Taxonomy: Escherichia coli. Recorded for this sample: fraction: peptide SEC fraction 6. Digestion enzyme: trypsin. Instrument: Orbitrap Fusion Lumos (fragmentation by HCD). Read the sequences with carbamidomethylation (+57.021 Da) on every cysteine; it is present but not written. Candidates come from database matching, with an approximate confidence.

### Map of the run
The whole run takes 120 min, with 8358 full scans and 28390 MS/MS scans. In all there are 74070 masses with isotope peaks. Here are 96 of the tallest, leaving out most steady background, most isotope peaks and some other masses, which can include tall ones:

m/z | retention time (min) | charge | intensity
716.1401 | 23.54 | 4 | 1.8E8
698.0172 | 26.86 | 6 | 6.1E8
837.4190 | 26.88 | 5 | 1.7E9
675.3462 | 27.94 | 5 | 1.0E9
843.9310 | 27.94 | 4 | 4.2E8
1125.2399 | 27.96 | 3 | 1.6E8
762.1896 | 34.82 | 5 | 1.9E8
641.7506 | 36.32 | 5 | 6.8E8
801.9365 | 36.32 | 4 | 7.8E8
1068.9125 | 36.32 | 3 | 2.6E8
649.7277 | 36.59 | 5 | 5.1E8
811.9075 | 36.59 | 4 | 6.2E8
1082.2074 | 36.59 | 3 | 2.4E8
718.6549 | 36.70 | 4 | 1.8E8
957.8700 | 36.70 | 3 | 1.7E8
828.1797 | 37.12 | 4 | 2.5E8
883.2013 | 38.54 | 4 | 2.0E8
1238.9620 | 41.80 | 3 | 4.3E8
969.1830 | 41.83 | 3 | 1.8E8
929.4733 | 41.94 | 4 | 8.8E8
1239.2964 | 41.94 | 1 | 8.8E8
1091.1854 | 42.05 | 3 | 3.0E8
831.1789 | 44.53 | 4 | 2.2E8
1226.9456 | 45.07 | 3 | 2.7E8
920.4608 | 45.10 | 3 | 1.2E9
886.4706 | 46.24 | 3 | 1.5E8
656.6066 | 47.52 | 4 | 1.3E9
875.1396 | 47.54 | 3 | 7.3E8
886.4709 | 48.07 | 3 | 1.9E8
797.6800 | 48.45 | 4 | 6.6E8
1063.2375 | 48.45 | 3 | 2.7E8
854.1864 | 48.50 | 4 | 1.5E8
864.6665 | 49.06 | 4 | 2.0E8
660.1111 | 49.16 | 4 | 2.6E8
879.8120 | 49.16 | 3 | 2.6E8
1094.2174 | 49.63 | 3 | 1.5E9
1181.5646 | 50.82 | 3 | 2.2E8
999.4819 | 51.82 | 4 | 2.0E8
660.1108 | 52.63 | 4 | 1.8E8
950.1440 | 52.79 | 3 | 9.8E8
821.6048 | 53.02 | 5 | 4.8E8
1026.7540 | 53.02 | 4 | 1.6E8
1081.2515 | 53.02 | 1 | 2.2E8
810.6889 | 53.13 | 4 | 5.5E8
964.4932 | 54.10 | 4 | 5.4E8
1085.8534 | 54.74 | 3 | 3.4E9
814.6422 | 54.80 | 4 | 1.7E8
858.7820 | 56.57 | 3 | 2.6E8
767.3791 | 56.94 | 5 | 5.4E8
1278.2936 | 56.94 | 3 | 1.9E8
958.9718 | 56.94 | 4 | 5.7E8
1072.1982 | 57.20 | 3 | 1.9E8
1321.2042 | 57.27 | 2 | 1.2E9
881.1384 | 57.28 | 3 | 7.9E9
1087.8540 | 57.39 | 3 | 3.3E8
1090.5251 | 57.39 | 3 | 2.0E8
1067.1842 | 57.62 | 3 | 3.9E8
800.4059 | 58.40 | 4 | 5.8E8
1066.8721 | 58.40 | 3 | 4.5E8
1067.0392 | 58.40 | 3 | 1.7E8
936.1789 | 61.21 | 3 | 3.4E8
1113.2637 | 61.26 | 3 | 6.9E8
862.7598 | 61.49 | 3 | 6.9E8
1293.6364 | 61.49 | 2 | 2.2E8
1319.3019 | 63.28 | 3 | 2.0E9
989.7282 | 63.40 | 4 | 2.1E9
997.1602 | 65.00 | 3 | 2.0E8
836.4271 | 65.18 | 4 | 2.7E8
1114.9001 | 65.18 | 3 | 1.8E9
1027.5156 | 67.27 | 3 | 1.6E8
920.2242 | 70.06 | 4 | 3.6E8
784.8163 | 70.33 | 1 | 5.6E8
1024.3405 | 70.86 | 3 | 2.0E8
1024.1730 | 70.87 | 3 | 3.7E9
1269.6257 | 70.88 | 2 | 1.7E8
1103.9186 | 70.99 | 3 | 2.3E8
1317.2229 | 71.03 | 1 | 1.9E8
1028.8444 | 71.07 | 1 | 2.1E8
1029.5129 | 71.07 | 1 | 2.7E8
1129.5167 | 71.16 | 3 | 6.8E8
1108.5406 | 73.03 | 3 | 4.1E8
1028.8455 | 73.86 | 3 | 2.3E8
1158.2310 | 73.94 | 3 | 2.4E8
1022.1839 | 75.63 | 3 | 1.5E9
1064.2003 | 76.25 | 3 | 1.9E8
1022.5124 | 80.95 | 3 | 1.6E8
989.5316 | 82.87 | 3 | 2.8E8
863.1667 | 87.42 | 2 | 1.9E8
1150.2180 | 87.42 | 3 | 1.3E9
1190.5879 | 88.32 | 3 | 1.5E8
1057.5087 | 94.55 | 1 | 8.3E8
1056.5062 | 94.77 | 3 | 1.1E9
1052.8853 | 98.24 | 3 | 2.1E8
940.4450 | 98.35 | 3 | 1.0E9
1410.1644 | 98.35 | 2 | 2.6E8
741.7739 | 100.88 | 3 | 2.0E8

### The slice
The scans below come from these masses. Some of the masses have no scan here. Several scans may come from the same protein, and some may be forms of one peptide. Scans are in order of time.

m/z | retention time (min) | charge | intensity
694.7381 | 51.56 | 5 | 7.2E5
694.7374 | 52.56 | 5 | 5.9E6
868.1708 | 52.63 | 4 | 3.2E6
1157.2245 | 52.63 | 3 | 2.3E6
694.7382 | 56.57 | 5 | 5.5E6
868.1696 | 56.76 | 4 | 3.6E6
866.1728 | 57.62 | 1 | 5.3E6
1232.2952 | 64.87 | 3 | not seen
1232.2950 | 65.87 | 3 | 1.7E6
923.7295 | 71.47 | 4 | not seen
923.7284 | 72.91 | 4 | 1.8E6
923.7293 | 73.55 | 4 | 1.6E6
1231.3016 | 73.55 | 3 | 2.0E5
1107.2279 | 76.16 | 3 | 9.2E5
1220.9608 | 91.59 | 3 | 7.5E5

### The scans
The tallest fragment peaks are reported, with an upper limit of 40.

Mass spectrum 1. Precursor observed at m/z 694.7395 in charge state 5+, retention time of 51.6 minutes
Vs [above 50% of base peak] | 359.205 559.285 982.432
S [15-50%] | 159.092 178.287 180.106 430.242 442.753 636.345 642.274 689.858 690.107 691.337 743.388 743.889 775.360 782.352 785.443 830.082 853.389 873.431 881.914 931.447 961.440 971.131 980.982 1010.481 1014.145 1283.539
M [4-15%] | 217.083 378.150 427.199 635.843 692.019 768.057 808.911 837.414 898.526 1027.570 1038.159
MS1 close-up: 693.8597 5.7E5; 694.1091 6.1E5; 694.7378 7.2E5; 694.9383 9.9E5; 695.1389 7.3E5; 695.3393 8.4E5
What each peak is: no assignments
Best candidate: unknown

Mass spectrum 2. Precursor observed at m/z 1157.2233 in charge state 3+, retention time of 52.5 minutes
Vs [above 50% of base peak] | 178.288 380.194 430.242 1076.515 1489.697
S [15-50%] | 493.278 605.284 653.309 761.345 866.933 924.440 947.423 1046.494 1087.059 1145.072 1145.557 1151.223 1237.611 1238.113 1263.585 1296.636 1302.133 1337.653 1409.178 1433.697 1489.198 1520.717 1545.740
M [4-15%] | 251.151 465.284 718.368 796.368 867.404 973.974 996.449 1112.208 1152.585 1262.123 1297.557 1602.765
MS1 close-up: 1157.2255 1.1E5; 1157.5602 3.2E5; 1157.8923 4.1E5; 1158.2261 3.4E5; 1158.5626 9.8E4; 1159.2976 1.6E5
What each peak is: 430.242 (y4+) | 761.345 (y7+) | 947.423 (y8+) | 1046.494 (y9+) | 1296.636 (y11+) | 1433.697 (y12+) | 924.440 (y16++) | 973.974 (y17++) | 1087.059 (y19++) | 1237.611 (y21++) | 1302.133 (y22++) | 1337.653 (y23++) | 1409.178 (y24++) | 1489.198 (y25++) | 1545.740 (y26++) | 1076.515 (y27+++) | 380.194 (b3+) | 493.278 (b4+) | 653.309 (b5+) | 796.368 (b6+) | 867.404 (b7+) | 996.449 (b8+) | 1297.557 (b10+) | 1262.123 (b21++) | 1520.717 (b25++) | 465.284 (a4+) | 1151.223 (p-H2O+++) | 251.151 (int(HL)) | 1238.113 (y21++ isotope) | 1489.697 (y25++ isotope)
Best candidate: LEHLCE[Methyl]AEWDLLVVDEAHHLVWSEDAPSR (0.90)
Source protein: RNA polymerase-associated protein RapA (rapA, P60241)

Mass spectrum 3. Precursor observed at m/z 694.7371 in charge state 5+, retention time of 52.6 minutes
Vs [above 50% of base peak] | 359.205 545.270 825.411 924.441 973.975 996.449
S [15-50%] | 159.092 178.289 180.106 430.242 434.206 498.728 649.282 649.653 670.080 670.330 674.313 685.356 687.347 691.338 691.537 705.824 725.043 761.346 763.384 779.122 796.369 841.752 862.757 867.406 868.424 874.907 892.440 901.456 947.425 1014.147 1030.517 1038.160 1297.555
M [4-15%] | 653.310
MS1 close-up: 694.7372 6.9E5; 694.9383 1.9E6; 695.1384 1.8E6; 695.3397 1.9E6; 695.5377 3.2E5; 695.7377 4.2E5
The same neutral mass as scan 2, in a different charge state and at about the same time. Recurring here: scan 2's b7+, b8+, b10+, y4+, y7+, y8+, y16++ and y17++.
What each peak is: 359.205 (y3+) | 180.106 (y3++) | 430.242 (y4+) | 545.270 (y5+) | 674.313 (y6+) | 761.346 (y7+) | 947.425 (y8+) | 874.907 (y15++) | 924.441 (y16++) | 973.975 (y17++) | 649.653 (y17+++) | 1030.517 (y18++) | 687.347 (y18+++) | 725.043 (y19+++) | 763.384 (y20+++) | 825.411 (y21+++) | 868.424 (y22+++) | 653.310 (b5+) | 796.369 (b6+) | 867.406 (b7+) | 434.206 (b7++) | 996.449 (b8+) | 498.728 (b8++) | 1297.555 (b10+) | 649.282 (b10++) | 705.824 (b11++) | 841.752 (b21+++) | 1014.147 (b25+++) | 691.338 (p-NH3^5) | 159.092 (Imm-W) | 691.537 (p-NH3^5 isotope)
Best candidate: LEHLCE[Methyl]AEWDLLVVDEAHHLVWSEDAPSR (0.80); LE[Methyl]HLCEAEWDLLVVDEAHHLVWSEDAPSR (0.05)
These differ only in where the modification sits.
Source protein: RNA polymerase-associated protein RapA (rapA, P60241)

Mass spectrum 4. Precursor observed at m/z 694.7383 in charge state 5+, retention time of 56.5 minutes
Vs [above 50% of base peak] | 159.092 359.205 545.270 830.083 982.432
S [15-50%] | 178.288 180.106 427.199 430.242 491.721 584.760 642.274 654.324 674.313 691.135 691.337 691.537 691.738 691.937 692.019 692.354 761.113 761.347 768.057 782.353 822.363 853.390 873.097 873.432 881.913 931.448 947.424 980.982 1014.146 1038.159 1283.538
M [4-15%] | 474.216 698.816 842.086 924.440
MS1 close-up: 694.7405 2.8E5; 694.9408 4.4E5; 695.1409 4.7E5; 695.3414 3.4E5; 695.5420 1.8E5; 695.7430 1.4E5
The same neutral mass as scan 2, at another charge, but 4 min later. A modification may sit on another residue here, which would move the fragments between the two sites. The peaks in common include that scan's y4+, y7+ and y8+.
What each peak is: 359.205 (y3+) | 180.106 (y3++) | 430.242 (y4+) | 545.270 (y5+) | 674.313 (y6+) | 761.347 (y7+) | 947.424 (y8+) | 474.216 (y8++) | 881.913 (y15++) | 931.448 (y16++) | 980.982 (y17++) | 654.324 (y17+++) | 692.019 (y18+++) | 768.057 (y20+++) | 830.083 (y21+++) | 873.097 (y22+++) | 782.353 (b6+) | 853.390 (b7+) | 427.199 (b7++) | 982.432 (b8+) | 491.721 (b8++) | 584.760 (b9++) | 1283.538 (b10+) | 642.274 (b10++) | 698.816 (b11++) | 1014.146 (b25+++) | 691.135 (p-H2O^5) | 691.337 (p-NH3^5) | 159.092 (Imm-W) | 691.537 (p-NH3^5 isotope) | 691.738 (p-NH3^5 2nd isotope) | 691.937 (p-NH3^5 3rd isotope) | 692.354 (y18+++ isotope) | 873.432 (y22+++ isotope)
Best candidate: LEHLCEAEWDLLVVDE[Methyl]AHHLVWSEDAPSR (0.60); LEHLCEAEWDLLVVD[Methyl]EAHHLVWSEDAPSR (0.25)
These differ only in where the modification sits.
Source protein: RNA polymerase-associated protein RapA (rapA, P60241)

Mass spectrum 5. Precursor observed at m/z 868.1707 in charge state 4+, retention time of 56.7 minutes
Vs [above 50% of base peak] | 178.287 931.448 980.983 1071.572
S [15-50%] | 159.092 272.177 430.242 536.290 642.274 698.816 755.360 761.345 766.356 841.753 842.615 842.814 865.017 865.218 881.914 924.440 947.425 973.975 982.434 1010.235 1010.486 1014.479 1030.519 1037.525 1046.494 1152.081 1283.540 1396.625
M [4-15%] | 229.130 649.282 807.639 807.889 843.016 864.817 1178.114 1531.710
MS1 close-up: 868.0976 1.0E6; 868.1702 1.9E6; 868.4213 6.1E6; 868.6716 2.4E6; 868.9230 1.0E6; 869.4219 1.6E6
What each peak is: 430.242 (y4+) | 761.345 (y7+) | 947.425 (y8+) | 1046.494 (y9+) | 881.914 (y15++) | 931.448 (y16++) | 980.983 (y17++) | 1037.525 (y18++) | 807.639 (y27++++) | 982.434 (b8+) | 1283.540 (b10+) | 642.274 (b10++) | 1396.625 (b11+) | 698.816 (b11++) | 755.360 (b12++) | 841.753 (b21+++) | 159.092 (Imm-W) | 807.889 (y27++++ isotope)
Best candidate: LEHLCEAEWDLLVVDE[Methyl]AHHLVWSEDAPSR (0.25); LEHLCEAEWDLLVVD[Methyl]EAHHLVWSEDAPSR (0.10)
These differ only in where the modification sits.
Source protein: RNA polymerase-associated protein RapA (rapA, P60241), if the peptide is right

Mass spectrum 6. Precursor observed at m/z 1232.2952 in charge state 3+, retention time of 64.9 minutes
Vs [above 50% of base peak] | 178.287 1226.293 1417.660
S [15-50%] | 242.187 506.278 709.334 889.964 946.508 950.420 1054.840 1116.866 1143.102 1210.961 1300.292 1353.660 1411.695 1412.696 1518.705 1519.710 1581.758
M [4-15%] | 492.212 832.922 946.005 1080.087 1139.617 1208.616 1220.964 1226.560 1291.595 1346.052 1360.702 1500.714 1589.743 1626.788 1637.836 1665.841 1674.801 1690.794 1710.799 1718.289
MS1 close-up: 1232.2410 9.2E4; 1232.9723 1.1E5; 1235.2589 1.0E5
What each peak is: 950.420 (y8+) | 1417.660 (y12+) | 709.334 (y12++) | 1518.705 (y13+) | 1589.743 (y14+) | 1690.794 (y15+) | 492.212 (b4+) | 1411.695 (b12+) | 832.922 (b15++) | 946.005 (b17++) | 1353.660 (y12-CH4SO+) | 1626.788 (y15-CH4SO+) | 1080.087 (b20-NH3++) | 1226.293 (p-NH3+++) | 946.508 (b17++ isotope) | 1412.696 (b12+ isotope) | 1519.710 (y13+ isotope)
Best candidate: EYQAIEQLAEHVPGVLLLTATPEQLGM[Oxidation]ESHFAR as its M+1 isotope (0.80)
Source protein: RNA polymerase-associated protein RapA (rapA, P60241), if the peptide is right

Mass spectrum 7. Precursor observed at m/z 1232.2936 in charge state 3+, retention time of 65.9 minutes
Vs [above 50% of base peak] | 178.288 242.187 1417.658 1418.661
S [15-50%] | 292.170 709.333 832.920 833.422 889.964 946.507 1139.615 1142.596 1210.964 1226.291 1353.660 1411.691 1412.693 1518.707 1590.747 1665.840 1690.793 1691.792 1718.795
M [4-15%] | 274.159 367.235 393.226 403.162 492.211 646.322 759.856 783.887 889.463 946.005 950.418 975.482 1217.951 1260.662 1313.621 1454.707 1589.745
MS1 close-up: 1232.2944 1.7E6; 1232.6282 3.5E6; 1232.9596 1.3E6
What each peak is: 393.226 (y3+) | 950.418 (y8+) | 1417.658 (y12+) | 709.333 (y12++) | 1518.707 (y13+) | 759.856 (y13++) | 1589.745 (y14+) | 1690.793 (y15+) | 492.211 (b4+) | 975.482 (b8+) | 1411.691 (b12+) | 832.920 (b15++) | 889.463 (b16++) | 946.005 (b17++) | 1353.660 (y12-CH4SO+) | 1454.707 (y13-CH4SO+) | 403.162 (b3-H2O+) | 1226.291 (p-NH3+++) | 367.235 (int(PGVL)) | 833.422 (b15++ isotope) | 889.964 (b16++ isotope) | 946.507 (b17++ isotope) | 1412.693 (b12+ isotope) | 1418.661 (y12+ isotope) | 1590.747 (y14+ isotope) | 1691.792 (y15+ isotope)
Best candidate: EYQAIEQLAEHVPGVLLLTATPEQLGM[Oxidation]ESHFAR as its M+1 isotope (0.60)
Source protein: RNA polymerase-associated protein RapA (rapA, P60241), if the peptide is right

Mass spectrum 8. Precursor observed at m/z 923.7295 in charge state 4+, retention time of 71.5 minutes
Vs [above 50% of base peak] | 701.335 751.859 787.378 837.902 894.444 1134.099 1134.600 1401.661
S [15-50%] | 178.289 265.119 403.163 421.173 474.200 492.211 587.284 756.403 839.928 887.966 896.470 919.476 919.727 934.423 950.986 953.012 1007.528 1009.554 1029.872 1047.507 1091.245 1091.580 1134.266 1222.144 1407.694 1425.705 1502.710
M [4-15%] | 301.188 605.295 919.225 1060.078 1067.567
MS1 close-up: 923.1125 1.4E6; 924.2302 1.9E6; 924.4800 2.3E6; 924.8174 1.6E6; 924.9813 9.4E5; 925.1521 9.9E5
What each peak is: 934.423 (y8+) | 1047.507 (y9+) | 1401.661 (y12+) | 701.335 (y12++) | 1502.710 (y13+) | 751.859 (y13++) | 787.378 (y14++) | 837.902 (y15++) | 894.444 (y16++) | 950.986 (y17++) | 1007.528 (y18++) | 1134.099 (y21++) | 756.403 (y21+++) | 1029.872 (y28+++) | 1067.567 (y29+++) | 1091.245 (y30+++) | 421.173 (b3+) | 492.211 (b4+) | 605.295 (b5+) | 1425.705 (b12+) | 839.928 (b15++) | 896.470 (b16++) | 953.012 (b17++) | 1009.554 (b18++) | 1060.078 (b19++) | 403.163 (b3-H2O+) | 474.200 (b4-H2O+) | 587.284 (b5-H2O+) | 1407.694 (b12-H2O+) | 265.119 (a2+) | 919.225 (p-H2O++++) | 919.476 (p-NH3++++) | 919.727 (p-NH3++++ isotope) | 1091.580 (y30+++ isotope) | 1134.600 (y21++ isotope)
Best candidate: EYQAIE[Methyl]QLAEHVPGVLLLTATPEQLGMESHFAR (0.20); EYQAIEQLAE[Methyl]HVPGVLLLTATPEQLGMESHFAR (0.20)
These differ only in where the modification sits.
Source protein: RNA polymerase-associated protein RapA (rapA, P60241), if the peptide is right

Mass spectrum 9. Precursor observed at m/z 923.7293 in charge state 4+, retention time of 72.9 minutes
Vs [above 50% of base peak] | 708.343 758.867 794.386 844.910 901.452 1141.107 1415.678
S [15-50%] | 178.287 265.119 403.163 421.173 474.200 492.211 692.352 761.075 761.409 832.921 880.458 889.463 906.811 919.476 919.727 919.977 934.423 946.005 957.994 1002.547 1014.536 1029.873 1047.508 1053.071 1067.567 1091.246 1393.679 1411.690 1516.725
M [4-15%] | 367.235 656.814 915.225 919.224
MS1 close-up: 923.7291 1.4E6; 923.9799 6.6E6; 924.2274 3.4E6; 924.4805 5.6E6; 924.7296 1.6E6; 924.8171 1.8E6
What each peak is: 934.423 (y8+) | 1047.508 (y9+) | 1415.678 (y12+) | 708.343 (y12++) | 1516.725 (y13+) | 758.867 (y13++) | 794.386 (y14++) | 844.910 (y15++) | 901.452 (y16++) | 957.994 (y17++) | 1014.536 (y18++) | 1141.107 (y21++) | 761.075 (y21+++) | 1029.873 (y28+++) | 1067.567 (y29+++) | 1091.246 (y30+++) | 421.173 (b3+) | 492.211 (b4+) | 656.814 (b11++) | 1411.690 (b12+) | 832.921 (b15++) | 889.463 (b16++) | 946.005 (b17++) | 1002.547 (b18++) | 1053.071 (b19++) | 403.163 (b3-H2O+) | 474.200 (b4-H2O+) | 1393.679 (b12-H2O+) | 880.458 (b16-H2O++) | 265.119 (a2+) | 919.224 (p-H2O++++) | 919.476 (p-NH3++++) | 367.235 (int(PGVL)) | 761.409 (y21+++ isotope) | 919.727 (p-NH3++++ isotope) | 919.977 (p-NH3++++ 2nd isotope)
Best candidate: EYQAIEQLAEHVPGVLLLTATPE[Methyl]QLGMESHFAR (0.40)
Source protein: RNA polymerase-associated protein RapA (rapA, P60241), if the peptide is right

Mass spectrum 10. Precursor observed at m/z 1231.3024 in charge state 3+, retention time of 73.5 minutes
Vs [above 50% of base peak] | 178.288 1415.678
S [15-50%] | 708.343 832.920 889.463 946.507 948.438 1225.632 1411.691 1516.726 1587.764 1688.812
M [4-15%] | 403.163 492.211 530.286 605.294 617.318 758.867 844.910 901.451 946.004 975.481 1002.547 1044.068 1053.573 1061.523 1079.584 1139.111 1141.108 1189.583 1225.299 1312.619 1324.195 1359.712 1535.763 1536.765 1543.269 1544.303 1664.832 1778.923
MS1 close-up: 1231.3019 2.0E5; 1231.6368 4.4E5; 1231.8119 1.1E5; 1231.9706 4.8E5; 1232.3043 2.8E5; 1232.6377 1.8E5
What each peak is: 530.286 (y4+) | 617.318 (y5+) | 948.438 (y8+) | 1061.523 (y9+) | 1189.583 (y10+) | 1415.678 (y12+) | 708.343 (y12++) | 1516.726 (y13+) | 758.867 (y13++) | 1587.764 (y14+) | 1688.812 (y15+) | 844.910 (y15++) | 901.451 (y16++) | 1141.108 (y21++) | 1544.303 (y28++) | 492.211 (b4+) | 605.294 (b5+) | 975.481 (b8+) | 1312.619 (b11+) | 1411.691 (b12+) | 1664.832 (b15+) | 832.920 (b15++) | 889.463 (b16++) | 946.004 (b17++) | 1002.547 (b18++) | 1139.111 (b21++) | 403.163 (b3-H2O+) | 1044.068 (b19-H2O++) | 1079.584 (b20-H2O++) | 1225.299 (p-H2O+++) | 1225.632 (p-NH3+++) | 946.507 (b17++ isotope)
Best candidate: EYQAIEQLAEHVPGVLLLTATPEQLGME[Methyl]SHFAR (0.85)
Source protein: RNA polymerase-associated protein RapA (rapA, P60241)

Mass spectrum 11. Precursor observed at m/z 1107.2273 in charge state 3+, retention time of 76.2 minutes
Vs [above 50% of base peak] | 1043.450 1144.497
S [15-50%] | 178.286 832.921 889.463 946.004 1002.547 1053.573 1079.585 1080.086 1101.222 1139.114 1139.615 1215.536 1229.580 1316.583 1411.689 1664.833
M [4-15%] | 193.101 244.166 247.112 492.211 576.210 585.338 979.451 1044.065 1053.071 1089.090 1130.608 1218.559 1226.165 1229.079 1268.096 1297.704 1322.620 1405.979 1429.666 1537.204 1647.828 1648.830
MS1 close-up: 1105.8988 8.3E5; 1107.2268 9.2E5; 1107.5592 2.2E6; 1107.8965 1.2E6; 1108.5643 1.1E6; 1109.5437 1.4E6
Compared with scan 10, this peptide measures about 372.23 Da lighter. The peaks in common include that scan's b4+, b12+, b15+, b15++, b16++, b17++, b18++ and b21++. Shifted by that mass: that scan's y8+ to 576.210 (y5+ here), y12+ to 1043.450 (y9+ here), y13+ to 1144.497 (y10+ here), y14+ to 1215.536 (y11+ here), y15+ to 1316.583 (y12+ here).
What each peak is: 576.210 (y5+) | 1043.450 (y9+) | 1144.497 (y10+) | 1215.536 (y11+) | 1316.583 (y12+) | 1429.666 (y13+) | 492.211 (b4+) | 1411.689 (b12+) | 1664.833 (b15+) | 832.921 (b15++) | 889.463 (b16++) | 946.004 (b17++) | 1002.547 (b18++) | 1053.071 (b19++) | 1139.114 (b21++) | 979.451 (y9-CH4SO+) | 1044.065 (b19-H2O++) | 1079.585 (b20-H2O++) | 1080.086 (b20-NH3++) | 1130.608 (b21-NH3++) | 1101.222 (p-H2O+++) | 1053.573 (b19++ isotope) | 1139.615 (b21++ isotope)
Best candidate: EYQAIEQLAEHVPGVLLLTATPEQLGM[Oxidation]ESH (0.85)
Source protein: RNA polymerase-associated protein RapA (rapA, P60241)

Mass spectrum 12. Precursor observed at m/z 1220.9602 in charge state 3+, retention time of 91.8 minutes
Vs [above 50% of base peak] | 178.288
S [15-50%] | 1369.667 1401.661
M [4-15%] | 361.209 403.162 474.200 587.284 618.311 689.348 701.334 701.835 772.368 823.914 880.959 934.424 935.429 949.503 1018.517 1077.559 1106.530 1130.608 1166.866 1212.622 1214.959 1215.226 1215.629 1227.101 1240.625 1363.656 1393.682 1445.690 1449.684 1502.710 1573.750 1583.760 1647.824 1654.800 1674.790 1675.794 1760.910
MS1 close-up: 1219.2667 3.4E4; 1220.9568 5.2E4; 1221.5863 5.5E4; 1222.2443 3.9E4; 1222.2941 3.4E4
What each peak is: no assignments
Best candidate: no peptide assigned

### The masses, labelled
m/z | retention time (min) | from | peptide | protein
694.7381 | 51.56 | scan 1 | no label | -
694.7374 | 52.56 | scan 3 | LEHLCE[Methyl]AEWDLLVVDEAHHLVWSEDAPSR (site uncertain) | rapA
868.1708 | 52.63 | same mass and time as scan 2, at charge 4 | LEHLCE[Methyl]AEWDLLVVDEAHHLVWSEDAPSR | rapA
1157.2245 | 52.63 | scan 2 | LEHLCE[Methyl]AEWDLLVVDEAHHLVWSEDAPSR | rapA
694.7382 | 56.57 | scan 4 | LEHLCEAEWDLLVVDE[Methyl]AHHLVWSEDAPSR (site uncertain) | rapA
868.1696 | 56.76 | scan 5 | LEHLCEAEWDLLVVDE[Methyl]AHHLVWSEDAPSR (only a guess) | rapA, if the peptide is right
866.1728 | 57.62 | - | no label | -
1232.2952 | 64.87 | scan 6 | EYQAIEQLAEHVPGVLLLTATPEQLGM[Oxidation]ESHFAR as its M+1 isotope (uncertain) | rapA, if the peptide is right
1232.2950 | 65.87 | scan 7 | EYQAIEQLAEHVPGVLLLTATPEQLGM[Oxidation]ESHFAR as its M+1 isotope (uncertain) | rapA, if the peptide is right
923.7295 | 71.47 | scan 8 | EYQAIE[Methyl]QLAEHVPGVLLLTATPEQLGMESHFAR (only a guess) | rapA, if the peptide is right
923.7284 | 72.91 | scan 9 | EYQAIEQLAEHVPGVLLLTATPE[Methyl]QLGMESHFAR (only a guess) | rapA, if the peptide is right
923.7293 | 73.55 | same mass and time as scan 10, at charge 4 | EYQAIEQLAEHVPGVLLLTATPEQLGME[Methyl]SHFAR | rapA
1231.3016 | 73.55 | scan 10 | EYQAIEQLAEHVPGVLLLTATPEQLGME[Methyl]SHFAR | rapA
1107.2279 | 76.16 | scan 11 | EYQAIEQLAEHVPGVLLLTATPEQLGM[Oxidation]ESH | rapA
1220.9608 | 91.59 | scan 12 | no label | -

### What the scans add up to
- Scans 2, 3, 4, 10 and 11: 3 peptides of RNA polymerase-associated protein RapA (rapA, P60241). These scans cover residues 266-327 of its 968 residues. Scans 5, 6, 7, 8 and 9 may belong here too.